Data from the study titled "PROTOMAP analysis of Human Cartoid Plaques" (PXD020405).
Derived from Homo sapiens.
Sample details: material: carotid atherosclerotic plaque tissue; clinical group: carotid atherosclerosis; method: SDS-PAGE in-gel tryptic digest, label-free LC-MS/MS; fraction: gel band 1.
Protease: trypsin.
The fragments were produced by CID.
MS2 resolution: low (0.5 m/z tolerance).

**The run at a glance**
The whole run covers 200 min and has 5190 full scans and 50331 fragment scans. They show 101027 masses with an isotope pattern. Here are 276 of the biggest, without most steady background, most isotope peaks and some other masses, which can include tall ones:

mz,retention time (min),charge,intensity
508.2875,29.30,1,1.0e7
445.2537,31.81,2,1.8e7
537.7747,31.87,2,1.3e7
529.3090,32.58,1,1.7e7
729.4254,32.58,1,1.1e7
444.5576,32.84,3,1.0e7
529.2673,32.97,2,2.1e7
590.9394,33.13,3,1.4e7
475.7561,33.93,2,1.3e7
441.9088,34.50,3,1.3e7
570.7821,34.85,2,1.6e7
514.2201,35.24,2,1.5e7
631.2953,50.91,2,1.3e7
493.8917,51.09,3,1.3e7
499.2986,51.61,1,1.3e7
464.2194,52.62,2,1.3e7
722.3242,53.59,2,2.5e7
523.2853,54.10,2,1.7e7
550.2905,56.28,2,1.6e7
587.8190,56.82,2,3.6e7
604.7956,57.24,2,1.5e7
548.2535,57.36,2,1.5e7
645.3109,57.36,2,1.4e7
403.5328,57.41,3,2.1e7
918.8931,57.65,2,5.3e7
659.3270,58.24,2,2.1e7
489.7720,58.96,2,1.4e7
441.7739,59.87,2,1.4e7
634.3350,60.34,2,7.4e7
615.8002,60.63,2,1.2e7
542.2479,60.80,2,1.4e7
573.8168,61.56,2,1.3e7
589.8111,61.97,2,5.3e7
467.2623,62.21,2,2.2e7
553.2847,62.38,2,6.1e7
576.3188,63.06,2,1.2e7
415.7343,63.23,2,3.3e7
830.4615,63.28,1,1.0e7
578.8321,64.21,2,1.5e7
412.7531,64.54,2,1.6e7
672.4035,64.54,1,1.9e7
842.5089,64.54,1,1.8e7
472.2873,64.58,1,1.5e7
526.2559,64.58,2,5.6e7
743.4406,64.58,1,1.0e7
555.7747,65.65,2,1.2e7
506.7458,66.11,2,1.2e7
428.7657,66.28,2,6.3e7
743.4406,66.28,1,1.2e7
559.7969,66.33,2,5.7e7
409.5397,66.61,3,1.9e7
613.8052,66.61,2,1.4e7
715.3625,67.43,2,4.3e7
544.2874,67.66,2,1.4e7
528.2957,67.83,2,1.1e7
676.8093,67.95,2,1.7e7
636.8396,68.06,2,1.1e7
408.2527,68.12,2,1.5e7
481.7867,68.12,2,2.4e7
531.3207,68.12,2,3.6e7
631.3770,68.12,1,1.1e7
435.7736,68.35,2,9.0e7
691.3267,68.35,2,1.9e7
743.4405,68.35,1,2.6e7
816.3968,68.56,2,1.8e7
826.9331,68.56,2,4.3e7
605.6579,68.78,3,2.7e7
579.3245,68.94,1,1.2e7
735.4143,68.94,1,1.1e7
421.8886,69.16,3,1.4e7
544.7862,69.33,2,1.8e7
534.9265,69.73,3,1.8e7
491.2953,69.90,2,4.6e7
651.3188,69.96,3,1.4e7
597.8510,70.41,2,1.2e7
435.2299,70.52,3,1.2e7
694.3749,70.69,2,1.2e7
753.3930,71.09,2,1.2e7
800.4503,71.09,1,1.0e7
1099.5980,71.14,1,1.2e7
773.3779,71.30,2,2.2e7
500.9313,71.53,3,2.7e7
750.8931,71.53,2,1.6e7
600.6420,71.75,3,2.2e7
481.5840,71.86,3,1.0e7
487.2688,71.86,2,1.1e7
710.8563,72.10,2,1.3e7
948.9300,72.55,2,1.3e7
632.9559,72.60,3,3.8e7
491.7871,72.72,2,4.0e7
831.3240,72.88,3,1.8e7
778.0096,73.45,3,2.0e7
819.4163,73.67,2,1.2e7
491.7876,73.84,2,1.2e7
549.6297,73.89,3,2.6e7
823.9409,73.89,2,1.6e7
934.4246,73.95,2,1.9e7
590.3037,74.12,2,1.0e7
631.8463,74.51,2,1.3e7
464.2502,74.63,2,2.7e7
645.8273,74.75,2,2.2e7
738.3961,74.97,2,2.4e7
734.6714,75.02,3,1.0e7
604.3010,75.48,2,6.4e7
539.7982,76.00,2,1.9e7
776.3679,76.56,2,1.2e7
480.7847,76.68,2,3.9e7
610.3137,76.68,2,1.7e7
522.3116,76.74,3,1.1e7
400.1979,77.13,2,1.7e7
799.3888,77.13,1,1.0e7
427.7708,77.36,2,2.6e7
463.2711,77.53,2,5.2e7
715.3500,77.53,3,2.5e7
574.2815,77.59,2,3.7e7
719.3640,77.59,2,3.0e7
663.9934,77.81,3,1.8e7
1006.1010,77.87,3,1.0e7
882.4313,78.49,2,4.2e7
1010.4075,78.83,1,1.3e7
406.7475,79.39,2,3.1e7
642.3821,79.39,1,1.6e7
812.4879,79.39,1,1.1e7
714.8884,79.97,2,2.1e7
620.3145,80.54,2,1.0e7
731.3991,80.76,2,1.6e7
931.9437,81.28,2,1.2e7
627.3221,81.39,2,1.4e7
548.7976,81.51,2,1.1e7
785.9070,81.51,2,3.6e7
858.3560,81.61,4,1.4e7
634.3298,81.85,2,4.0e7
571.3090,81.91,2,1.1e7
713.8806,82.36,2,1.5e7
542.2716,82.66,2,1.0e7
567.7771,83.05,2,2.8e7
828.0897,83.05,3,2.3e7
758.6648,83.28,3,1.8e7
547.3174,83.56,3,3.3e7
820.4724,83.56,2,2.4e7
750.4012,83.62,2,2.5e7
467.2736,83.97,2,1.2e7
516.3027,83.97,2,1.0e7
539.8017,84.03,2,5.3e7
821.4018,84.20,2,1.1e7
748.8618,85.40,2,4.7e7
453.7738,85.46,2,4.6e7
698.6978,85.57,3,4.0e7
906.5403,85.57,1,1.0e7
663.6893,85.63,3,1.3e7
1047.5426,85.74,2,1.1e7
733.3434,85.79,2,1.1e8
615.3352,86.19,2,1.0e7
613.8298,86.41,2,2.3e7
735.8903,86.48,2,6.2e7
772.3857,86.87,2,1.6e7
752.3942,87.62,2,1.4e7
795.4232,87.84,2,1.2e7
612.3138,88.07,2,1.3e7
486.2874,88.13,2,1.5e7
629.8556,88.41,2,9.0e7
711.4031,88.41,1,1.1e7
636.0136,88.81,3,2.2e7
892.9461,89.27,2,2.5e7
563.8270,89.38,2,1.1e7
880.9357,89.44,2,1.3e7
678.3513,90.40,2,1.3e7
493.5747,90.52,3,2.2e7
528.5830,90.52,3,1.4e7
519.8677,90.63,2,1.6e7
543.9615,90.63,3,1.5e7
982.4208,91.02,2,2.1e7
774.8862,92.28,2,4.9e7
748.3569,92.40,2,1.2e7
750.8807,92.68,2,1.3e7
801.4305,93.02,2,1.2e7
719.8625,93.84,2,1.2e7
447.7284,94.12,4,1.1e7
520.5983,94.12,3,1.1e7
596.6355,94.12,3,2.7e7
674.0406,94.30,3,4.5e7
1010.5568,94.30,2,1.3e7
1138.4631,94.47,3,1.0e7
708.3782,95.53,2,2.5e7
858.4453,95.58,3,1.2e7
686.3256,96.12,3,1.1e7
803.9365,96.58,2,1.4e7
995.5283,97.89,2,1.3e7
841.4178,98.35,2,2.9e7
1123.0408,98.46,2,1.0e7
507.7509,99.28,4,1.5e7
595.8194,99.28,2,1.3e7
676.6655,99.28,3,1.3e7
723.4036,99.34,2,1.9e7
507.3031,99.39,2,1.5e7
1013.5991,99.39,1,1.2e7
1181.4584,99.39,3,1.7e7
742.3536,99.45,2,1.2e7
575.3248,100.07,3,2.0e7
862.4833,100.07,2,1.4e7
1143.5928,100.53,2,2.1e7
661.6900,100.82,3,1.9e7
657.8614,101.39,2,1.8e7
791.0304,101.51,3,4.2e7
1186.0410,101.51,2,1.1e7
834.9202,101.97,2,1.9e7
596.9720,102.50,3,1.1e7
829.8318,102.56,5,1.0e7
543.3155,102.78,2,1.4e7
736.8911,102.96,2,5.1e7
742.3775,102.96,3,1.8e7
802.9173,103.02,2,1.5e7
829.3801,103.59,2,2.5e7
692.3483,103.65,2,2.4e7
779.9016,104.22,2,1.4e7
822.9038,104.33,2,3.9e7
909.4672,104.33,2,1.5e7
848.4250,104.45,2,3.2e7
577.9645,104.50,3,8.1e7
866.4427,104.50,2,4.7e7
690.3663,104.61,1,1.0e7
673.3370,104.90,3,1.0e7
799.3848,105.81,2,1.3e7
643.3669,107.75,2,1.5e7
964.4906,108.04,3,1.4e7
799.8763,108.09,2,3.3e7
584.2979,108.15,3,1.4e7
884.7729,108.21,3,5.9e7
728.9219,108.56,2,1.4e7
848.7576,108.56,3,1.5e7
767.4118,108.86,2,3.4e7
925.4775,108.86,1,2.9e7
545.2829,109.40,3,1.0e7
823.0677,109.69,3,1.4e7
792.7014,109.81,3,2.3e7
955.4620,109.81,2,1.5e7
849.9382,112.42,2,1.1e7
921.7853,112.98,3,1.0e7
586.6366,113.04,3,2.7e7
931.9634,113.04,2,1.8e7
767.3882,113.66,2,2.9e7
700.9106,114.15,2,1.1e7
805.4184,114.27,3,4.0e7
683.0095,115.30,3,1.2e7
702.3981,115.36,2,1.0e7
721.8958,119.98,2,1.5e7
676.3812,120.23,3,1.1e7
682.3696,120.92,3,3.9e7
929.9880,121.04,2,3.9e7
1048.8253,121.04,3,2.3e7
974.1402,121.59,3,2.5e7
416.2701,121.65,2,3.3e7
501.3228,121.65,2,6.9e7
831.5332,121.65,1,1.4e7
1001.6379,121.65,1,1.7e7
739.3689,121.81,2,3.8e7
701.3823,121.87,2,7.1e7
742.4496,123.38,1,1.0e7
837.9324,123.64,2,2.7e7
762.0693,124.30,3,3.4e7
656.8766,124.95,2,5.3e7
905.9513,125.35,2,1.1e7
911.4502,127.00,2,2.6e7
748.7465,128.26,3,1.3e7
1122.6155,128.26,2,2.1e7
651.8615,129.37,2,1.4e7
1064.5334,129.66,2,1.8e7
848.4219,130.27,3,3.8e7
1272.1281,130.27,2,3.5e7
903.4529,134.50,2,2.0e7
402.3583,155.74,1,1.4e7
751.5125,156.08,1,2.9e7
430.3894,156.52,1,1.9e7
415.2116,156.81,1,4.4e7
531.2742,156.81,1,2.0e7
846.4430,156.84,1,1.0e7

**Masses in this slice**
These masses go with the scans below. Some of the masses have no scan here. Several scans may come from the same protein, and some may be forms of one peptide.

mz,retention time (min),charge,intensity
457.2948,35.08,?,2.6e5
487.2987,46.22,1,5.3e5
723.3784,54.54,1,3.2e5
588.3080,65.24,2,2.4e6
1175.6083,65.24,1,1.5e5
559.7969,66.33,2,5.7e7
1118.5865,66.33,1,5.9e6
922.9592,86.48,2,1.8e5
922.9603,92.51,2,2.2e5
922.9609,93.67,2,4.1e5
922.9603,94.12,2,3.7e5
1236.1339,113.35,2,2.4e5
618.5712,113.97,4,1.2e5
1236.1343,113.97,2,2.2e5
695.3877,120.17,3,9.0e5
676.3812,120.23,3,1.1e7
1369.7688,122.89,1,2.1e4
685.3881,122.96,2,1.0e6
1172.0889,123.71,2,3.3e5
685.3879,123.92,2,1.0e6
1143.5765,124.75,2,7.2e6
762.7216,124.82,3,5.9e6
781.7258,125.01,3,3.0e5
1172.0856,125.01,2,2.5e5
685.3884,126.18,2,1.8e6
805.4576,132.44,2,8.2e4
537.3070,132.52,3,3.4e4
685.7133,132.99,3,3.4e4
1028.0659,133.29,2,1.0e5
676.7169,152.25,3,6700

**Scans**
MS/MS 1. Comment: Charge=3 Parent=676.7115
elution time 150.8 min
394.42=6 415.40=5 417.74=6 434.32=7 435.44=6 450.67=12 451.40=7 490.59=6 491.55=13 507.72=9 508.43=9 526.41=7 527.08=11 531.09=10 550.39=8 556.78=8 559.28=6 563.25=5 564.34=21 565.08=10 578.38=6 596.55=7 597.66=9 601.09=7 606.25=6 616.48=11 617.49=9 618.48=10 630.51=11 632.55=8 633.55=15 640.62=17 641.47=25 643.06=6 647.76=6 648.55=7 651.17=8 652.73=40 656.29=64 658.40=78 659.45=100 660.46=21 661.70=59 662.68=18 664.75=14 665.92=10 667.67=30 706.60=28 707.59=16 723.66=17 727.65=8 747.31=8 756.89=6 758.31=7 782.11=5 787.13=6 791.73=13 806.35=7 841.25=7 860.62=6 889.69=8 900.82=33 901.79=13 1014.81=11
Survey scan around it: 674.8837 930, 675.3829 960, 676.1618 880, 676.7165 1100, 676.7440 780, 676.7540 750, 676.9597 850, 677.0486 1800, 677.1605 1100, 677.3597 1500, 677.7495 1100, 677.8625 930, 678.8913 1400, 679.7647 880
Matches: no reliable match

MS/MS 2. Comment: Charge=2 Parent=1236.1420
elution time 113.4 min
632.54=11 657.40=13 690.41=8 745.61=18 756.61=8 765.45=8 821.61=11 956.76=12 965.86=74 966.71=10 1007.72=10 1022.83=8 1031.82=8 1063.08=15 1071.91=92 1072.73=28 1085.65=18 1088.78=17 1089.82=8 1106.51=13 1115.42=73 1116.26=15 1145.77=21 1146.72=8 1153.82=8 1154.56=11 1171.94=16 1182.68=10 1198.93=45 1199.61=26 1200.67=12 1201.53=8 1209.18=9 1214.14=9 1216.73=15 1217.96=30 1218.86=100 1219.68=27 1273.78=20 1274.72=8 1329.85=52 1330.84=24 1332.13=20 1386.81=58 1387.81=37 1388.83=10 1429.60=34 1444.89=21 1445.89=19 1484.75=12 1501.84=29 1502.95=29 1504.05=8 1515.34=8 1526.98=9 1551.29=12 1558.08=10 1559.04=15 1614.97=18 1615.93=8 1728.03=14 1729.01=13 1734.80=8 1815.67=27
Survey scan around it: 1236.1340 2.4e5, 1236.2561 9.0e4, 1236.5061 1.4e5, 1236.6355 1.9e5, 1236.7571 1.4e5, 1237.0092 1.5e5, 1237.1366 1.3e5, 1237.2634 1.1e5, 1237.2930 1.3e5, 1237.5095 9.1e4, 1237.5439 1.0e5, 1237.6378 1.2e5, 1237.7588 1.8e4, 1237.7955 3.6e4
Matches:
1) EISPDTTLLDLQNND(cam)ISELRK | 55%
2) EISPDTTLLD(cam)LQNNDISELRK | 10%
3) something else | 35%
Too few site-determining ions to place the modification firmly.
Protein: Biglycan (BGN, P21810), if the peptide is right
Annotation (first sequence):
y5	632.54
y6	745.61
y16^2+	965.86
y18^2+	1071.91
b10	1085.65
y19^2+	1115.42
y9	1145.77
y9 isotope	1146.72
y20^2+	1171.94
b11	1198.93
y10	1273.78
y10 isotope	1274.72
y11	1386.81
y11 isotope	1387.81
y12	1501.84
y12 isotope	1502.95
y13	1614.97
y13 isotope	1615.93
y14	1728.03
y14 isotope	1729.01

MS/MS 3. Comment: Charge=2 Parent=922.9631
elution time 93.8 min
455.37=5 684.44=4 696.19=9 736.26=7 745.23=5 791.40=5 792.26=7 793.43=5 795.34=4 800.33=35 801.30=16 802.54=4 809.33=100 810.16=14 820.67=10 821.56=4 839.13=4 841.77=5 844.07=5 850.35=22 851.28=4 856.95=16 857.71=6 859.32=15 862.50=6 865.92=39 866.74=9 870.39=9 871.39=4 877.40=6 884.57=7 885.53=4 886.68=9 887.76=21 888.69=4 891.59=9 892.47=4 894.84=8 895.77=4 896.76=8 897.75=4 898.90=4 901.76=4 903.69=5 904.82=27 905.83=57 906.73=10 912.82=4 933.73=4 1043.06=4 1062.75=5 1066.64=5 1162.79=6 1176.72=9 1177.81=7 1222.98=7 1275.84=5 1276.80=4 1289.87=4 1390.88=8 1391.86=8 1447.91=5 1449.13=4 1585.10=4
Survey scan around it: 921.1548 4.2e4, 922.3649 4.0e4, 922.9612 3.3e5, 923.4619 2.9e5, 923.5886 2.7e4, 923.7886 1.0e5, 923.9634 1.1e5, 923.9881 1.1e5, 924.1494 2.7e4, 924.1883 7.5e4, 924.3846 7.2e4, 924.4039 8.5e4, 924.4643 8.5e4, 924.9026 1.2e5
Matches:
1) DLPETLNELHLD(cam)HNK | 45%
2) DLPETLNELHLDH(cam)NK | 25%
3) DLPETLNELH(cam)LDHNK | 5%
4) something else | 25%
Too few site-determining ions to place the modification firmly.
Protein: Biglycan (BGN, P21810), if the peptide is right
Annotation (first sequence):
b4	455.37
y11^2+	696.19
y13-H2O^2+	800.33
y13^2+	809.33
y6	820.67
y6 isotope	821.56
b14^2+	850.35
y14^2+	865.92
a8	884.57
y7	933.73
y8	1062.75
b10	1162.79
y9	1176.72
y9 isotope	1177.81
b11	1275.84
b11 isotope	1276.80
y10	1289.87
y11	1390.88
y11 isotope	1391.86
b12	1447.91

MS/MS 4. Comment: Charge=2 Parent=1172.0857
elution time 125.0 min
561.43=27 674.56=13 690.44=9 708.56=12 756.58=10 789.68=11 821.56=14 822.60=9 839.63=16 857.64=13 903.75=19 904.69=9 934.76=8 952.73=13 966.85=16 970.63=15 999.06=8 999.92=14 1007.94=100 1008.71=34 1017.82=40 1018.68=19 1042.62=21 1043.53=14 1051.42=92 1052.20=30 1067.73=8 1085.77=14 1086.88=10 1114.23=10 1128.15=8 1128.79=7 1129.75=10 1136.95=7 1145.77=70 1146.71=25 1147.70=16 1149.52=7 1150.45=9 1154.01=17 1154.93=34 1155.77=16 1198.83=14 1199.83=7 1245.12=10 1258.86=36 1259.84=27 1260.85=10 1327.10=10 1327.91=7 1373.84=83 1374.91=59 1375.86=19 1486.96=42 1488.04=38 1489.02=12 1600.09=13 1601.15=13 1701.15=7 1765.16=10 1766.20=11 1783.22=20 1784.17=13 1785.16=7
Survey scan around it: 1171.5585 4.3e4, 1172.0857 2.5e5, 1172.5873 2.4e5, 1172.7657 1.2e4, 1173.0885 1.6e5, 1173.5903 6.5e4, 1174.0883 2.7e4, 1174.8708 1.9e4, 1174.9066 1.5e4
Matches:
1) EISPDTTLLDLQNNDISE(cam)LR | 70%
2) something else | 30%
Protein: Biglycan (BGN, P21810), if the peptide is right
Annotation:
y4	561.43
y5	674.56
y6	789.68
b8-H2O	839.63
b8	857.64
y7	903.75
y7 isotope	904.69
b9-H2O	952.73
b9	970.63
y17^2+	1007.94
y8	1017.82
y8 isotope	1018.68
y18^2+	1051.42
b10-H2O	1067.73
b10	1085.77
b10 isotope	1086.88
y9-NH3	1128.79
y9	1145.77
y9 isotope	1146.71
b11	1198.83
b11 isotope	1199.83
y10	1258.86
y10 isotope	1259.84
y11	1373.84
y11 isotope	1374.91
y12	1486.96
y12 isotope	1488.04
y13	1600.09
y13 isotope	1601.15
y14	1701.15
b16-H2O	1765.16
b16-H2O isotope	1766.20
b16	1783.22
b16 isotope	1784.17

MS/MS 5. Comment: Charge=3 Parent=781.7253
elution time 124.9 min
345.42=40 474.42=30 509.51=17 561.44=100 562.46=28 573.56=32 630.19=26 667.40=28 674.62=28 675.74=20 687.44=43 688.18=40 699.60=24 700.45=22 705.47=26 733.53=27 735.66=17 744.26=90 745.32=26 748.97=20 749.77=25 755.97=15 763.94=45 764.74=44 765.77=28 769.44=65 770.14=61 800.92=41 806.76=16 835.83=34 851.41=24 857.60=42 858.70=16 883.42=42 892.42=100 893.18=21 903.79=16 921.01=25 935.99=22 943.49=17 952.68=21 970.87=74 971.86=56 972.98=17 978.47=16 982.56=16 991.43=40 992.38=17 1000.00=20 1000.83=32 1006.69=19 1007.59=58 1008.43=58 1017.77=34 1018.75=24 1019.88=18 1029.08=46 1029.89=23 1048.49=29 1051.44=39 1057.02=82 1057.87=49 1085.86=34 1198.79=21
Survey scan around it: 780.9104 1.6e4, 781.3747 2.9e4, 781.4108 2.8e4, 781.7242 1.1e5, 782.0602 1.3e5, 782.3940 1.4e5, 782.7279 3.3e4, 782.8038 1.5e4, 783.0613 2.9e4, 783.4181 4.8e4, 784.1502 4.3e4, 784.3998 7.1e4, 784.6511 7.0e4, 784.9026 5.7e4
Matches:
1) EISPDTTLLDLQNNDISE(cam)LR | 55%
2) something else | 45%
Protein: Biglycan (BGN, P21810), if the peptide is right
Annotation:
y3	474.42
y8^2+	509.51
y4	561.44
y4 isotope	562.46
y9^2+	573.56
y10^2+	630.19
y5	674.62
y11^2+	687.44
y12^2+	744.26
y13^2+	800.92
b15^2+	835.83
y14^2+	851.41
b8	857.60
b8 isotope	858.70
b16-H2O^2+	883.42
b16^2+	892.42
y7	903.79
b9-H2O	952.68
b9	970.87
b9 isotope	971.86
y17^2+	1007.59
y8	1017.77
y8 isotope	1018.75
y18^2+	1051.44
b11	1198.79

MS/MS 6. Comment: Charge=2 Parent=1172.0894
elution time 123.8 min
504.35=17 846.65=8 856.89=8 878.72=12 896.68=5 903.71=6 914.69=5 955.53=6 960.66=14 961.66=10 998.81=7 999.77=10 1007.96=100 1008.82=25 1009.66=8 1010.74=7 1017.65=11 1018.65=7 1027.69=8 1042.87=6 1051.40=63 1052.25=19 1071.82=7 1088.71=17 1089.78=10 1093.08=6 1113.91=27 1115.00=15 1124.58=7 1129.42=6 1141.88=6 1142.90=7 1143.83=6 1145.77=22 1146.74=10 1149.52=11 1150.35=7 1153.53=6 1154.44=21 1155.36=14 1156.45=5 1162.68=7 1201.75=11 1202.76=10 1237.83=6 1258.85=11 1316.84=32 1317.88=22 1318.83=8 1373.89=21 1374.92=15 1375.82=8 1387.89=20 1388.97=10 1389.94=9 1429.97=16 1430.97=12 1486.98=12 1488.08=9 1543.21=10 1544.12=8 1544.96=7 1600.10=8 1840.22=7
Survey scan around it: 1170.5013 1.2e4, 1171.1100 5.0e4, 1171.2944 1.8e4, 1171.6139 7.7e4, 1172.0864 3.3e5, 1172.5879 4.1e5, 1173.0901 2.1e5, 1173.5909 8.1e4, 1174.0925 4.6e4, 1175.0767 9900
Matches: no reliable match

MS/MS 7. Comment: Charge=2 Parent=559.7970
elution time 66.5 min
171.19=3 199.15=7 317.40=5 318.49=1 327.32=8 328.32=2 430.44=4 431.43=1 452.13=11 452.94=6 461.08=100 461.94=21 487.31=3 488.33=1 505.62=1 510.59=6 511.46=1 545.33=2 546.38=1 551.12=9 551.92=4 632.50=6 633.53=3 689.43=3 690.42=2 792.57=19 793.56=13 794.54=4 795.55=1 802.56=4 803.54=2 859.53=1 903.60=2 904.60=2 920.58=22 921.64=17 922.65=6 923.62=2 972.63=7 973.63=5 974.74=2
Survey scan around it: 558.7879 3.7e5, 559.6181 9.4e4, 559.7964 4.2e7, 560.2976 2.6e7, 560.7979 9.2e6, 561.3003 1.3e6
Matches:
1) VVQC(cam)SDLGLK | 99%
Protein: Biglycan (BGN, P21810)
Annotation:
a2	171.19
b2	199.15
y3	317.40
b3	327.32
y4	430.44
y4 isotope	431.43
y8-H2O^2+	452.13
y8^2+	461.08
b4	487.31
b4 isotope	488.33
y9^2+	510.59
y5	545.33
p-H2O^2+	551.12
y6	632.50
y6 isotope	633.53
b6	689.43
b6 isotope	690.42
y7	792.57
b7	802.56
b7 isotope	803.54
b8	859.53
y8-NH3	903.60
y8	920.58
b9	972.63
b9 isotope	973.63

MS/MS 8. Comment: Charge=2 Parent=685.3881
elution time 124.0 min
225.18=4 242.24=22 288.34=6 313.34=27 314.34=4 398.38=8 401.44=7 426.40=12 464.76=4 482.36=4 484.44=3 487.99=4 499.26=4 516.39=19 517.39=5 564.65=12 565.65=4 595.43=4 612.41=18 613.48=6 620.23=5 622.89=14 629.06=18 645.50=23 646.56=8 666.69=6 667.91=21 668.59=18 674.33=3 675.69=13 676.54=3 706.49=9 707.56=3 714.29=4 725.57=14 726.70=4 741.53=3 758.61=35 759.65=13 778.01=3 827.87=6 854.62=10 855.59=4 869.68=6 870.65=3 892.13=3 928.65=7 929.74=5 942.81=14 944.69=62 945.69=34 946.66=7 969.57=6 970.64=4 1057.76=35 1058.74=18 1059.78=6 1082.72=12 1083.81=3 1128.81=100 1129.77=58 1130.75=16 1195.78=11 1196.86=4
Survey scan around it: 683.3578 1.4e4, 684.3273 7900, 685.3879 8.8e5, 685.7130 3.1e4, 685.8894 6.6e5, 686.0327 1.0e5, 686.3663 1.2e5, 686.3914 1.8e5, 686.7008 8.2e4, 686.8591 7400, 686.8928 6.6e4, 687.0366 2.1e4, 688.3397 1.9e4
Matches:
1) IQAIE(cam)LEDLLR | 90%
Protein: Biglycan (BGN, P21810)
Annotation:
b2-NH3	225.18
b2	242.24
y2	288.34
b3	313.34
a4	398.38
y3	401.44
b4	426.40
y4	516.39
y4 isotope	517.39
b5-NH3	595.43
b5	612.41
b5 isotope	613.48
y10^2+	629.06
y5	645.50
y5 isotope	646.56
b6	725.57
b6 isotope	726.70
y6-NH3	741.53
y6	758.61
y6 isotope	759.65
b7	854.62
b7 isotope	855.59
y7	944.69
y7 isotope	945.69
b8	969.57
b8 isotope	970.64
y8	1057.76
y8 isotope	1058.74
b9	1082.72
b9 isotope	1083.81
y9	1128.81
y9 isotope	1129.77
b10	1195.78
b10 isotope	1196.86

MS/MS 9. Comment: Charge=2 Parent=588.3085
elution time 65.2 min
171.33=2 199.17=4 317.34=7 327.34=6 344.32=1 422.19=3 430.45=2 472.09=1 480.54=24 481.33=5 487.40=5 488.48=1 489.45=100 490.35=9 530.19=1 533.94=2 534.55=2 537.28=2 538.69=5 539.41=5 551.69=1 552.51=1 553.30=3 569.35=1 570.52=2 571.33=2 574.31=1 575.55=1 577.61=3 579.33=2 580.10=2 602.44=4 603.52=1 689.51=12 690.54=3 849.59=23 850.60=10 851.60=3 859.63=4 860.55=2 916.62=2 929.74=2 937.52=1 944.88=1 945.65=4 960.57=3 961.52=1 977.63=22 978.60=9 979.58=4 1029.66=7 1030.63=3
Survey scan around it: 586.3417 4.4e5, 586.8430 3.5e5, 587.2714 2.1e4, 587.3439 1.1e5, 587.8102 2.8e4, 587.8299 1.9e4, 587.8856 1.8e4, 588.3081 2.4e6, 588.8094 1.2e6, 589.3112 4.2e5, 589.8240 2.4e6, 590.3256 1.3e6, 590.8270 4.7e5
Against scan 7, the neutral mass is about 57.02 Da heavier. The peaks in common include that scan's b2, b3, b4, y3 and y4. Moved by the same mass: that scan's b7 to 859.63, b9 to 1029.66, y5 to 602.44, y6 to 689.51, y7 to 849.59.
Matches:
1) VVQC(cam)SD(cam)LGLK | 90%
Protein: Biglycan (BGN, P21810)
Annotation:
b2	199.17
y3	317.34
b3	327.34
y4	430.45
y8-H2O^2+	480.54
b4	487.40
b4 isotope	488.48
y8^2+	489.45
y5	602.44
y5 isotope	603.52
y6	689.51
y6 isotope	690.54
y7	849.59
y7 isotope	850.60
b7	859.63
b7 isotope	860.55
y8-NH3	960.57
y8-NH3 isotope	961.52
y8	977.63
y8 isotope	978.60
b9	1029.66
b9 isotope	1030.63

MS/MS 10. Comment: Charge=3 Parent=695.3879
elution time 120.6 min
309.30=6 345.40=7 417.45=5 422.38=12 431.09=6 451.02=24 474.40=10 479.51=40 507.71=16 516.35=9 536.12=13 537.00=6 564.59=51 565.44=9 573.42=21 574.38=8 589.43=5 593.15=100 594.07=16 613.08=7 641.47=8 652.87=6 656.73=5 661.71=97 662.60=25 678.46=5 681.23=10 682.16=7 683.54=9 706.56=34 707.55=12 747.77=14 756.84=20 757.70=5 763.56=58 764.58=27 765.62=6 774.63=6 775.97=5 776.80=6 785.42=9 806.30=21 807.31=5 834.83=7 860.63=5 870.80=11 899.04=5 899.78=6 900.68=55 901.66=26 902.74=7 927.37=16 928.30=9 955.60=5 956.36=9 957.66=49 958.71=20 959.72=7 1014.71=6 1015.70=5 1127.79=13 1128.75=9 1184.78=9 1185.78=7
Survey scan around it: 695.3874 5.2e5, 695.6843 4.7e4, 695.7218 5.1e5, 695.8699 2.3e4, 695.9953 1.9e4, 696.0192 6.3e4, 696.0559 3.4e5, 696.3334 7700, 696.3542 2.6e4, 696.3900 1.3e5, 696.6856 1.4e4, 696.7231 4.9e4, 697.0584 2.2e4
Matches:
1) NHLVEIPPNLPSSLVE(cam)LR | 65%
2) something else | 35%
Protein: Biglycan (BGN, P21810), if the peptide is right
Annotation:
b8^2+	451.02
y3	474.40
y8^2+	479.51
b9^2+	507.71
y9^2+	536.12
b10^2+	564.59
y4	573.42
y4 isotope	574.38
y10^2+	593.15
b11^2+	613.08
y11^2+	641.47
b12^2+	656.73
y12-H2O^2+	681.23
b6	706.56
b6 isotope	707.55
b14-H2O^2+	747.77
b14^2+	756.84
b15^2+	806.30
b16^2+	899.04
b8	900.68
b8 isotope	901.66
b17^2+	955.60
y8	957.66
y8 isotope	958.71
b9	1014.71
b10	1127.79
b10 isotope	1128.75
y10	1184.78
y10 isotope	1185.78

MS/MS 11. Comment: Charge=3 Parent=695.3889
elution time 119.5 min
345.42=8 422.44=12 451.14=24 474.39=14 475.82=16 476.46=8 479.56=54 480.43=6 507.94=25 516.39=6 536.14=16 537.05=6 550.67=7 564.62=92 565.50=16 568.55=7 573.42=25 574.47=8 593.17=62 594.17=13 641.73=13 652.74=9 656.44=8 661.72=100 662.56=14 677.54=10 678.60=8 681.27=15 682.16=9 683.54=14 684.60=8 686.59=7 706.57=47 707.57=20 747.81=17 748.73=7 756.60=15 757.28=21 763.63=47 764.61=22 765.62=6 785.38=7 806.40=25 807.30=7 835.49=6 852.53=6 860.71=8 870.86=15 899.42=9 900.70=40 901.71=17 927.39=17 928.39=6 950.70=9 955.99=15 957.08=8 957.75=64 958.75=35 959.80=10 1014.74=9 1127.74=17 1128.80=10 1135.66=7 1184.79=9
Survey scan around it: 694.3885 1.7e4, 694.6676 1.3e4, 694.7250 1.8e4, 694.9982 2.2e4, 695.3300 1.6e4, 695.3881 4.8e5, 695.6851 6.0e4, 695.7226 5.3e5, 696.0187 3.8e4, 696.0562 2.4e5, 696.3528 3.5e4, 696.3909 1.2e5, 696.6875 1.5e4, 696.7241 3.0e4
Matches:
1) NHLVEIPPNLPSSLVE(cam)LR | 65%
2) something else | 35%
Protein: Biglycan (BGN, P21810), if the peptide is right
Annotation:
b8^2+	451.14
y3	474.39
y8^2+	479.56
b9^2+	507.94
y9^2+	536.14
b10^2+	564.62
y4	573.42
y4 isotope	574.47
y10^2+	593.17
y11^2+	641.73
b12^2+	656.44
y5	686.59
b6	706.57
b6 isotope	707.57
b14^2+ or y6-NH3	756.60
b15^2+	806.40
b16^2+	899.42
b8	900.70
b8 isotope	901.71
b17^2+	955.99
y8	957.75
y8 isotope	958.75
b9	1014.74
b10	1127.74
b10 isotope	1128.80
y10	1184.79

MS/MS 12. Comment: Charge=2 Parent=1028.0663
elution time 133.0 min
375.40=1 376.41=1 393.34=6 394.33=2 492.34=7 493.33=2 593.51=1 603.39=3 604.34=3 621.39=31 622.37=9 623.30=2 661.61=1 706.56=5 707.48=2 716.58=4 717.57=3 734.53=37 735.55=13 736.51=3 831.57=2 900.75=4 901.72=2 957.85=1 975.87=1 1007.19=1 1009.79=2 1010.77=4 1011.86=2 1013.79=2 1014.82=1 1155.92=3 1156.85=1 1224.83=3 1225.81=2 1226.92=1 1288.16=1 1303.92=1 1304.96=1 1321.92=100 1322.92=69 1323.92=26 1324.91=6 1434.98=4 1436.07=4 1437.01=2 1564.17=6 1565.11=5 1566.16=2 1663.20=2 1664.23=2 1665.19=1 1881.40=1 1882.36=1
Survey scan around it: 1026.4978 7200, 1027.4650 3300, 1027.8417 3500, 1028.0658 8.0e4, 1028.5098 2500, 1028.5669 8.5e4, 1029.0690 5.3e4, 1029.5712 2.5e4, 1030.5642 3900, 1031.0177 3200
Matches:
1) (fo)-NHLVEIPPNLPSSLVELR | 85%
2) something else | 15%
Protein: Biglycan (BGN, P21810)
Annotation:
b3	393.34
b3 isotope	394.33
b4	492.34
b4 isotope	493.33
b5-H2O	603.39
b5-NH3	604.34
b5	621.39
b5 isotope	622.37
a6	706.56
b6	734.53
b6 isotope	735.55
b7	831.57
y8	900.75
y8 isotope	901.72
b10	1155.92
b10 isotope	1156.85
y12-H2O	1303.92
y12	1321.92
y12 isotope	1322.92
y13	1434.98
y13 isotope	1436.07
y14	1564.17
y14 isotope	1565.11

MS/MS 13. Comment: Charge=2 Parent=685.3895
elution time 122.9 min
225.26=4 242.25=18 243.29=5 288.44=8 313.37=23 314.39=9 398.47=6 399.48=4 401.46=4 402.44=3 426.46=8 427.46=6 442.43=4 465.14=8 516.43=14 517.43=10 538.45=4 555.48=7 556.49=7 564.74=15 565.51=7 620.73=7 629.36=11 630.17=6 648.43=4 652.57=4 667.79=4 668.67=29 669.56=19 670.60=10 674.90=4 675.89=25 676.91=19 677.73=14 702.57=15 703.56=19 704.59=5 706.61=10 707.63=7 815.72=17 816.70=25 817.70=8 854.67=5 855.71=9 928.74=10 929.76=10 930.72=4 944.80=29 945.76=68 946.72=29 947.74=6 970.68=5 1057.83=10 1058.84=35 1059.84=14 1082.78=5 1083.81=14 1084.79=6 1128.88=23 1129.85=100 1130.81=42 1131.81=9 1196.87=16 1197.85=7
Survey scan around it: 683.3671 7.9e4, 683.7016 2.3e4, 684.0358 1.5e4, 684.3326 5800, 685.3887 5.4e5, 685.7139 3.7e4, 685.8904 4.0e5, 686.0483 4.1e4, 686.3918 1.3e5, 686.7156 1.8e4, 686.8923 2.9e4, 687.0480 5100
The same precursor as scan 8. A modification may sit on another residue here, which would move the fragments between the two sites. The peaks in common include that scan's b7, b9, y2, y3, y4, y7, y8 and y9.
Matches:
1) IQAIELE(cam)DLLR | 85%
2) something else | 15%
Protein: Biglycan (BGN, P21810)
Annotation:
b2-NH3	225.26
b2	242.25
y2	288.44
b3	313.37
a4	398.47
y3	401.46
b4	426.46
y4	516.43
b5-NH3	538.45
b5	555.48
b6	668.67
y5	702.57
y6	815.72
b7	854.67
y7	944.80
y8	1057.83
b9	1082.78
y9	1128.88

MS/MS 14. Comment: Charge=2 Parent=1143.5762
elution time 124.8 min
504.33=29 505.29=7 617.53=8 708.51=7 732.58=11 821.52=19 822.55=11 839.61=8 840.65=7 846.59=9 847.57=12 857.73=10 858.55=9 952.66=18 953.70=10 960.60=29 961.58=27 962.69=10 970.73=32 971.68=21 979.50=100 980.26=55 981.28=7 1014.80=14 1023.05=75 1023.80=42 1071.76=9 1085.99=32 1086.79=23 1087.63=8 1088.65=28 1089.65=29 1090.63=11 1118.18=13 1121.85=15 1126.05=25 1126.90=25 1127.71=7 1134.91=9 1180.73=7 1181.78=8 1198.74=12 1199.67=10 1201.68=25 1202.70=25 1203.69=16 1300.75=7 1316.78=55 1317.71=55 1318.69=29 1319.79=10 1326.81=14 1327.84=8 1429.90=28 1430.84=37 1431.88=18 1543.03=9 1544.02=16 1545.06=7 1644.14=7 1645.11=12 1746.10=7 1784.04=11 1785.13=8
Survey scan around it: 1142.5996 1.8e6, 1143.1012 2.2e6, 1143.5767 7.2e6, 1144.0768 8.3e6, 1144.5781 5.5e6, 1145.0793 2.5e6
Matches:
1) EISPDTTLLDLQNNDISELR | 99%
Protein: Biglycan (BGN, P21810)
Annotation:
y4	504.33
y4 isotope	505.29
y5	617.53
y6	732.58
b8-H2O	839.61
y7	846.59
b8	857.73
b9-H2O	952.66
b9-H2O isotope	953.70
y8	960.60
b9	970.73
b9 isotope	971.68
y17^2+	979.50
y9	1088.65
p-H2O^2+	1134.91
b11-H2O	1180.73
b11	1198.74
b11 isotope	1199.67
y10	1201.68
y11	1316.78
y11 isotope	1317.71
b12	1326.81
b12 isotope	1327.84
y12	1429.90
y13	1543.03
y14	1644.14

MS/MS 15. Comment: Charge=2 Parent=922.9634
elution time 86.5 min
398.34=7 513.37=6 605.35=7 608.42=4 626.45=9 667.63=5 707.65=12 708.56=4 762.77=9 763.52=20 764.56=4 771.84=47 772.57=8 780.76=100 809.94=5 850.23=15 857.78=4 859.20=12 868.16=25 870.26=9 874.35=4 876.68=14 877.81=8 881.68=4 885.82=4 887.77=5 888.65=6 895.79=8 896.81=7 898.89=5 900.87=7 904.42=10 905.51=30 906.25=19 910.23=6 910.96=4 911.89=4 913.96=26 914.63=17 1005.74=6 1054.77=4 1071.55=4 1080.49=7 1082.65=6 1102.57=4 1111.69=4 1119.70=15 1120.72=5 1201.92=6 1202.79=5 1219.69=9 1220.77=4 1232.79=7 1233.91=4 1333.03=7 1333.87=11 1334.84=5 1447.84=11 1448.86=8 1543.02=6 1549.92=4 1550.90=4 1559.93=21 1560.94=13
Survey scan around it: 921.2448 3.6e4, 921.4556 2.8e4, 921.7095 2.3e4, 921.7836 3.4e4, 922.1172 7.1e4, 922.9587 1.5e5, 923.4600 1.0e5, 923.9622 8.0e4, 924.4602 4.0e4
Matches:
1) (cam)-DLPETLNELHLDHNK | 45%
2) D(cam)LPETLNELHLDHNK | 30%
3) something else | 25%
Too few site-determining ions to place the modification firmly.
Protein: Biglycan (BGN, P21810), if the peptide is right
Annotation (first sequence):
y3	398.34
y4	513.37
y5-H2O	608.42
y5	626.45
y6	763.52
y6 isotope	764.56
y13-H2O^2+	771.84
y13^2+	780.76
b14^2+	850.23
y7	876.68
y7 isotope	877.81
p-H2O^2+	913.96
y8	1005.74
a9	1054.77
b9	1082.65
y9-NH3	1102.57
y9	1119.70
y9 isotope	1120.72
b10	1219.69
b10 isotope	1220.77
y10	1232.79
y10 isotope	1233.91
y11	1333.87
y11 isotope	1334.84
b12	1447.84
b12 isotope	1448.86
y13	1559.93
y13 isotope	1560.94

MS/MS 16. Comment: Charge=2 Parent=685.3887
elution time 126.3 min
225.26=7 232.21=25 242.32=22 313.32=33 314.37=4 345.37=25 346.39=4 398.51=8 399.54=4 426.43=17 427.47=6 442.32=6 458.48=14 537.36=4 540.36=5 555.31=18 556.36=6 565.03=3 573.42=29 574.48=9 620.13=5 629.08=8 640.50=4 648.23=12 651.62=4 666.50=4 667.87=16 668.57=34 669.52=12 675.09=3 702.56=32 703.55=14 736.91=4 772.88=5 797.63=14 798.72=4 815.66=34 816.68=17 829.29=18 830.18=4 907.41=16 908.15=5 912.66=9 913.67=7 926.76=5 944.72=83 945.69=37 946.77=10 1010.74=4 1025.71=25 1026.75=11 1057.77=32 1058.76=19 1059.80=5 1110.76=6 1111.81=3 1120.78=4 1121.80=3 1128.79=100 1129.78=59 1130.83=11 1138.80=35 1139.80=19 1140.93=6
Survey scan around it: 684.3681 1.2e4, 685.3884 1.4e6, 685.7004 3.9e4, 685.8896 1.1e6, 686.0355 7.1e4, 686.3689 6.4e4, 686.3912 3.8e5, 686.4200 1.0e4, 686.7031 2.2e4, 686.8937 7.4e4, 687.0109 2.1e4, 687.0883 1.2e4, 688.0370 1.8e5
Matches: not identified

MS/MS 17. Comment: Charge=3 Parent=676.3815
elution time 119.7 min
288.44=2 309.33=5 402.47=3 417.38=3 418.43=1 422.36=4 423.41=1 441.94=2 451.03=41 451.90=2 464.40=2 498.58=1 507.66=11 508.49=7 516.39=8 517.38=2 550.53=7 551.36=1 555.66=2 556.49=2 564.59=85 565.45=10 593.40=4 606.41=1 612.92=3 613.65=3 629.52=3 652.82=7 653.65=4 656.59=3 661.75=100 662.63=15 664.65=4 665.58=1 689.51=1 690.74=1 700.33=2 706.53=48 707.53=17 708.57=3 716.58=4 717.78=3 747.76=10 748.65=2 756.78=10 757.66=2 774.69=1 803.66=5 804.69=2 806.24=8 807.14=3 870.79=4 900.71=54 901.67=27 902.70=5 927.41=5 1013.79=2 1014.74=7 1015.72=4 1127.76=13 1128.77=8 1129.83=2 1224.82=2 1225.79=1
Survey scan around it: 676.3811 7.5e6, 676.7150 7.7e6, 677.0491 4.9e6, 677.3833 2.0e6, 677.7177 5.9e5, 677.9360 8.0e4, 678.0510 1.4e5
Against scan 12, this peptide measures about 28.00 Da lighter. Recurring here: that scan's y8. Moved by the same mass: that scan's b4 to 464.40, b5 to 593.40, b6 to 706.53.
Matches:
1) NHLVEIPPNLPSSLVELR | 99%
Protein: Biglycan (BGN, P21810)
Annotation:
y3	417.38
y3 isotope	418.43
b8^2+ or y8^2+	451.03
b4	464.40
y9^2+	507.66
y4	516.39
y4 isotope	517.38
y10^2+ or b10^2+	564.59
b5	593.40
y5	629.52
b12^2+	656.59
y12^2+	661.75
b6	706.53
b6 isotope	707.53
y6	716.58
b14-H2O^2+	747.76
b14^2+	756.78
b15^2+	806.24
b16^2+	870.79
y8	900.71
y8 isotope	901.67
b17^2+	927.41
y9	1013.79
b9	1014.74
b9 isotope	1015.72
y10 or b10	1127.76

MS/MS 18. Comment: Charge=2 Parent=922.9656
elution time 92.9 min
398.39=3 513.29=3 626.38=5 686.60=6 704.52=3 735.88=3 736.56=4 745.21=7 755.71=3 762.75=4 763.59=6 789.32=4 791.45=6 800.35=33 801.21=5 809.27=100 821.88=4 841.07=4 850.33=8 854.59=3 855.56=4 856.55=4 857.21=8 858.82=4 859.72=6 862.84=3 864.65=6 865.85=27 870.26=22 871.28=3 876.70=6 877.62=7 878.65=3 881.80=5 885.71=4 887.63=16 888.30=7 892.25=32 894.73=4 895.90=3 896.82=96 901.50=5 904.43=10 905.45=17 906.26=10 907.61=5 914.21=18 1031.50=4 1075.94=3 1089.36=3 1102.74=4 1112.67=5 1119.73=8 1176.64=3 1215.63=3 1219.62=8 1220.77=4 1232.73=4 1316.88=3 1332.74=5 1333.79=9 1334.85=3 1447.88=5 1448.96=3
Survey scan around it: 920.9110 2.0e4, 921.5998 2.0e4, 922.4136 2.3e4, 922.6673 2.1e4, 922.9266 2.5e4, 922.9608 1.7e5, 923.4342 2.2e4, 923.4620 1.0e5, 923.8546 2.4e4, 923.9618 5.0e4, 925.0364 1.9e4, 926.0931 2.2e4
Matches:
1) DLPE(cam)TLNELHLDHNK | 70%
2) something else | 30%
Protein: Biglycan (BGN, P21810), if the peptide is right
Annotation:
y3	398.39
y4	513.29
y5	626.38
y6	763.59
y13-H2O^2+	800.35
y13^2+	809.27
y14^2+	865.85
y7	876.70
p-H2O^2+	914.21
y9-NH3	1102.74
y9	1119.73
b10	1219.62
b10 isotope	1220.77
y10	1232.73
y11-NH3	1316.88
b11	1332.74
y11	1333.79
y11 isotope	1334.85
b12	1447.88
b12 isotope	1448.96

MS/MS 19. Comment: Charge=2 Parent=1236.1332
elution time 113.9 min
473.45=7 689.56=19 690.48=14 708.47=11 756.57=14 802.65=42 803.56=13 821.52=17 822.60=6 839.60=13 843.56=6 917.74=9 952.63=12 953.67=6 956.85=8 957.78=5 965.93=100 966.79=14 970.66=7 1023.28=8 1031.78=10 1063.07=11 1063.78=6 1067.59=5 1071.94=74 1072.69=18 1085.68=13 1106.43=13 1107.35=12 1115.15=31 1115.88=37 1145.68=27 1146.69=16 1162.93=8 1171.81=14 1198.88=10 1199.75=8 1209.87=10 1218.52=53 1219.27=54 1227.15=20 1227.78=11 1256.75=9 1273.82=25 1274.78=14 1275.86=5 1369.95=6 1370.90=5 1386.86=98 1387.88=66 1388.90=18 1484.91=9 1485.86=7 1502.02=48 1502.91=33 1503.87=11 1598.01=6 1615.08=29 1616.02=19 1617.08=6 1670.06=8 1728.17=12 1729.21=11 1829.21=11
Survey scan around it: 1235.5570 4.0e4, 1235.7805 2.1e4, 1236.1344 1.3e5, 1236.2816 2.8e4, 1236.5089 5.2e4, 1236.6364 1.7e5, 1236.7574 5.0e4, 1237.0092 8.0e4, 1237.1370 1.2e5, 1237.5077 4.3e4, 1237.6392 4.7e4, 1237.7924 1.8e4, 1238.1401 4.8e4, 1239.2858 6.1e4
Relative to scan 14, this peptide measures about 185.11 Da heavier. Recurring here: scan 14's b9 and b11. Moved by the same mass: scan 14's y4 to 689.56 (y5 here), y5 to 802.65 (y6 here), y6 to 917.74 (y7 here), y7 to 1031.78 (y8 here), y8 to 1145.68 (y9 here).
Matches:
1) EISPDTTLLDLQNNDISE(cam)LRK | 65%
2) something else | 35%
Protein: Biglycan (BGN, P21810), if the peptide is right
Annotation:
y5	689.56
y6	802.65
y6 isotope	803.56
b8-H2O	839.60
y7	917.74
b9-H2O	952.63
y16-H2O^2+	956.85
y16^2+	965.93
b9	970.66
y17^2+	1023.28
y8	1031.78
b10-H2O	1067.59
y18^2+	1071.94
b10	1085.68
y19-H2O^2+	1106.43
y19^2+	1115.15
y9	1145.68
y9 isotope	1146.69
y20^2+	1171.81
b11	1198.88
b11 isotope	1199.75
p-H2O^2+	1227.15
y10-NH3	1256.75
y10	1273.82
y10 isotope	1274.78
y11-NH3	1369.95
y11-NH3 isotope	1370.90
y11	1386.86
y11 isotope	1387.88
y12-NH3	1484.91
y12-NH3 isotope	1485.86
y12	1502.02
y12 isotope	1502.91
y13-NH3	1598.01
y13	1615.08
y13 isotope	1616.02
b15	1670.06
y14	1728.17
y14 isotope	1729.21
y15	1829.21

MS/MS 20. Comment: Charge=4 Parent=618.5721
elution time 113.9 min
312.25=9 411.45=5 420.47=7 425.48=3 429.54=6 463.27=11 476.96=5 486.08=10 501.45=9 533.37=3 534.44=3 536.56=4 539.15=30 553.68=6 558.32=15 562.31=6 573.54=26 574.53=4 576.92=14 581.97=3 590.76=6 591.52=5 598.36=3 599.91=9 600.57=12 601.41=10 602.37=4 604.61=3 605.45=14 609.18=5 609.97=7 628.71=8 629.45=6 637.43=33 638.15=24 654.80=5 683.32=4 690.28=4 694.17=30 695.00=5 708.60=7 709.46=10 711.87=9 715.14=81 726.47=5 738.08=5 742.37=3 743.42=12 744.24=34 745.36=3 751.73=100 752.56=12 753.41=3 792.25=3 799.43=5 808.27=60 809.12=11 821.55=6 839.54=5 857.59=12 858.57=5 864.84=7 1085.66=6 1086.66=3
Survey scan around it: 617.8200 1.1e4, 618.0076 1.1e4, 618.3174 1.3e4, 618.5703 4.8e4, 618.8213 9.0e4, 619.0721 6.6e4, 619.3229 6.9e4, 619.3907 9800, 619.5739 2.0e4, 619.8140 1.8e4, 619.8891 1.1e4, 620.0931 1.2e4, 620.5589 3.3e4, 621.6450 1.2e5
Matches:
1) EISPDTTLLDLQNNDISE(cam)LRK | 35%
2) EISPDTTLLDLQNND(cam)ISELRK | 35%
3) something else | 30%
Too few site-determining ions to place the modification firmly.
Protein: Biglycan (BGN, P21810), if the peptide is right
Annotation (first sequence):
b3-H2O	312.25
y11^3+	463.27
y12^3+	501.45
y13^3+	539.15
y9^2+	573.54
y14^3+	576.92
b11^2+	599.91
y10^2+	637.43
y11^2+	694.17
b13-H2O^2+	711.87
y18^3+	715.14
b7	744.24
b7 isotope	745.36
y12^2+	751.73
y13^2+	808.27
b8	857.59
b8 isotope	858.57
b10	1085.66
b10 isotope	1086.66

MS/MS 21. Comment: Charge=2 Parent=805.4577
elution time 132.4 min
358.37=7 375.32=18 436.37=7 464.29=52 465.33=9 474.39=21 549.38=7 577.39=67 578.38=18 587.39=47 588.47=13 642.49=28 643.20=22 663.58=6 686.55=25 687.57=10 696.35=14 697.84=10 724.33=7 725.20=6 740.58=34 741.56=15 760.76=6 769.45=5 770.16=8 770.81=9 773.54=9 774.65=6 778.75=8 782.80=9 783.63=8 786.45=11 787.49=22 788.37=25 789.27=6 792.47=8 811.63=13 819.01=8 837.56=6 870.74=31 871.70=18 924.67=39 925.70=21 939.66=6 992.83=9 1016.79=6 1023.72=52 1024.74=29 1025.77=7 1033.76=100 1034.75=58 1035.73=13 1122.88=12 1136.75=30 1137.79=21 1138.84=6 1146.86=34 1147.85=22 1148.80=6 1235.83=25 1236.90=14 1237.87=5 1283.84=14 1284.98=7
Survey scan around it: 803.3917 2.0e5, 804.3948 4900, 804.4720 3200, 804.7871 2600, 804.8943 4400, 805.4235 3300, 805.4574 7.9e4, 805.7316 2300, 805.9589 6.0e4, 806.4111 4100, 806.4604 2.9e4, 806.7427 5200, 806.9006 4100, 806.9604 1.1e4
Matches:
1) (fo)-GLQHLYALVLVNNK | 85%
2) something else | 15%
Protein: Biglycan (BGN, P21810)
Annotation:
y3-NH3	358.37
y3	375.32
a4	436.37
b4	464.29
b4 isotope	465.33
y4	474.39
a5	549.38
b5	577.39
b5 isotope	578.38
y5	587.39
y5 isotope	588.47
y11^2+	642.49
y6	686.55
y6 isotope	687.57
b6	740.58
b6 isotope	741.56
b7	811.63
y8	870.74
y8 isotope	871.70
b8	924.67
b8 isotope	925.70
y9-NH3	1016.79
b9	1023.72
b9 isotope	1024.74
y9	1033.76
y9 isotope	1034.75
b10	1136.75
b10 isotope	1137.79
y10	1146.86
y10 isotope	1147.85
b11	1235.83
b11 isotope	1236.90
y11	1283.84
y11 isotope	1284.98

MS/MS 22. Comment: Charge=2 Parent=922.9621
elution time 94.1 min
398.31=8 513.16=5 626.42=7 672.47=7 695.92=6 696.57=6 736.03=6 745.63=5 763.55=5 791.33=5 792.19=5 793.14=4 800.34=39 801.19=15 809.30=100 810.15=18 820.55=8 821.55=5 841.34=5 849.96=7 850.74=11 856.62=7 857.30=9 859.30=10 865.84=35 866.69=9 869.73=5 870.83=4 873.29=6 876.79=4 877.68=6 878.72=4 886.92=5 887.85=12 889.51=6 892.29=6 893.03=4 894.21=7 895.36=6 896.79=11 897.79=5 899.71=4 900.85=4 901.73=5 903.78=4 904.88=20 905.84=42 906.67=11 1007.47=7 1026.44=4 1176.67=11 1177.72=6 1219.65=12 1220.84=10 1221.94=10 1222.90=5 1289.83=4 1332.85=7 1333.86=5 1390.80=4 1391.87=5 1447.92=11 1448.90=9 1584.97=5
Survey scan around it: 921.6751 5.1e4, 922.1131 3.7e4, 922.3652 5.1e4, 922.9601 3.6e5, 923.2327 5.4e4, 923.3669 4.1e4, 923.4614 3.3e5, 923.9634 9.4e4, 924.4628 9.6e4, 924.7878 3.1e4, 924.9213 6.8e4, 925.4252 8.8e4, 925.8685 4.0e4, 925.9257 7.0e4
Matches:
1) DLPETLNELH(cam)LDHNK | 70%
2) something else | 30%
Protein: Biglycan (BGN, P21810), if the peptide is right
Annotation:
y3	398.31
y5	626.42
y11^2+	695.92
y13-H2O^2+	800.34
y13^2+	809.30
y6	820.55
y6 isotope	821.55
y14^2+	865.84
y9	1176.67
y9 isotope	1177.72
b10	1219.65
b10 isotope	1220.84
y10	1289.83
b11	1332.85
b11 isotope	1333.86
y11	1390.80
y11 isotope	1391.87
b12	1447.92
b12 isotope	1448.90
b13	1584.97

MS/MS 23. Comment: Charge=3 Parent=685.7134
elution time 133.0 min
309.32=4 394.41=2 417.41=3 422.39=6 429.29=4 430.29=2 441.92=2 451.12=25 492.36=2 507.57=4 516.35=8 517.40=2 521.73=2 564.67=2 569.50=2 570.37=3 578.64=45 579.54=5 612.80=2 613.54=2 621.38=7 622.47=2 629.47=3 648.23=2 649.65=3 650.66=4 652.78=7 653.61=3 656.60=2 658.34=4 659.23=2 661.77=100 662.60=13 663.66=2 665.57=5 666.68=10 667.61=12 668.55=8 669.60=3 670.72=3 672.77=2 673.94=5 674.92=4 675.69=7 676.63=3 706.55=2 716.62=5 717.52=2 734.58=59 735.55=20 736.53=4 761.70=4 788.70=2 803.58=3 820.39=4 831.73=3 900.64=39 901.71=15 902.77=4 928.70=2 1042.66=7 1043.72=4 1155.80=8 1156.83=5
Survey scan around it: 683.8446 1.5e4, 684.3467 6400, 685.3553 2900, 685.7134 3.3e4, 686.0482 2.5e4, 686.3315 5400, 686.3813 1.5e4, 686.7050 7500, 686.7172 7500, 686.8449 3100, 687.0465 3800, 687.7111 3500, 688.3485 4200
The same neutral mass as scan 12, in a different charge state and at about the same time. Shared peaks include that scan's b4, b5, b6, b10 and y8.
Matches:
1) (fo)-NHLVEIPPNLPSSLVELR | 80%
2) something else | 20%
Protein: Biglycan (BGN, P21810), if the peptide is right
Annotation:
y3	417.41
y8^2+	451.12
b4	492.36
y9^2+	507.57
y4	516.35
y4 isotope	517.40
b10^2+	578.64
b5	621.38
b5 isotope	622.47
y5	629.47
y12^2+	661.77
b6	734.58
b6 isotope	735.55
y7	803.58
y8	900.64
y8 isotope	901.71
b8	928.70
b9	1042.66
b9 isotope	1043.72
b10	1155.80
b10 isotope	1156.83

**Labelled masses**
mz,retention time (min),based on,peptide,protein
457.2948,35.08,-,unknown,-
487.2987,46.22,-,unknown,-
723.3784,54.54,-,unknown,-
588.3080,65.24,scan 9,VVQC(cam)SD(cam)LGLK,BGN
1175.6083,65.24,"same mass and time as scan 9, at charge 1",VVQC(cam)SD(cam)LGLK,BGN
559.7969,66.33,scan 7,VVQC(cam)SDLGLK,BGN
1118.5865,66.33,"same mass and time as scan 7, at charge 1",VVQC(cam)SDLGLK,BGN
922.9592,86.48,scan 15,(cam)-DLPETLNELHLDHNK (only a guess),"BGN, if the peptide is right"
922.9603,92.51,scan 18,DLPE(cam)TLNELHLDHNK (uncertain),"BGN, if the peptide is right"
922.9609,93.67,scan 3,DLPETLNELHLD(cam)HNK (only a guess),"BGN, if the peptide is right"
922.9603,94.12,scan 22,DLPETLNELH(cam)LDHNK (uncertain),"BGN, if the peptide is right"
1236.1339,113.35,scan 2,EISPDTTLLDLQNND(cam)ISELRK (uncertain),"BGN, if the peptide is right"
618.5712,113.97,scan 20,EISPDTTLLDLQNNDISE(cam)LRK (only a guess),"BGN, if the peptide is right"
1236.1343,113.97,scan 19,EISPDTTLLDLQNNDISE(cam)LRK (uncertain),"BGN, if the peptide is right"
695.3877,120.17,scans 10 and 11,NHLVEIPPNLPSSLVE(cam)LR (uncertain),"BGN, if the peptide is right"
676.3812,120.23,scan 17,NHLVEIPPNLPSSLVELR,BGN
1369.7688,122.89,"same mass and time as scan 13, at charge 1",IQAIELE(cam)DLLR,BGN
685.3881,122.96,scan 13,IQAIELE(cam)DLLR,BGN
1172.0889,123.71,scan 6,unknown,-
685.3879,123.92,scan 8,IQAIE(cam)LEDLLR,BGN
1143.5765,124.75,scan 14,EISPDTTLLDLQNNDISELR,BGN
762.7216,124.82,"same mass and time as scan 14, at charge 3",EISPDTTLLDLQNNDISELR,BGN
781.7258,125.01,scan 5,EISPDTTLLDLQNNDISE(cam)LR (uncertain),"BGN, if the peptide is right"
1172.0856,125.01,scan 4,EISPDTTLLDLQNNDISE(cam)LR (uncertain),"BGN, if the peptide is right"
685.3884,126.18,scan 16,unknown,-
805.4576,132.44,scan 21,(fo)-GLQHLYALVLVNNK,BGN
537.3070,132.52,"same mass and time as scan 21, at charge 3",(fo)-GLQHLYALVLVNNK,BGN
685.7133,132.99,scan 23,(fo)-NHLVEIPPNLPSSLVELR (uncertain),"BGN, if the peptide is right"
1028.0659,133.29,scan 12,(fo)-NHLVEIPPNLPSSLVELR,BGN
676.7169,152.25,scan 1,unknown,-

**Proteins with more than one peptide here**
- Scans 7, 8, 9, 12, 13, 14, 17 and 21: 5 peptides of Biglycan (BGN, P21810). These scans cover residues 73-82, 87-106, 112-125, 148-165 and 241-251 of its 368 residues. Scans 2, 3, 4, 5, 10, 11, 15, 18, 19, 20, 22 and 23 may belong here too.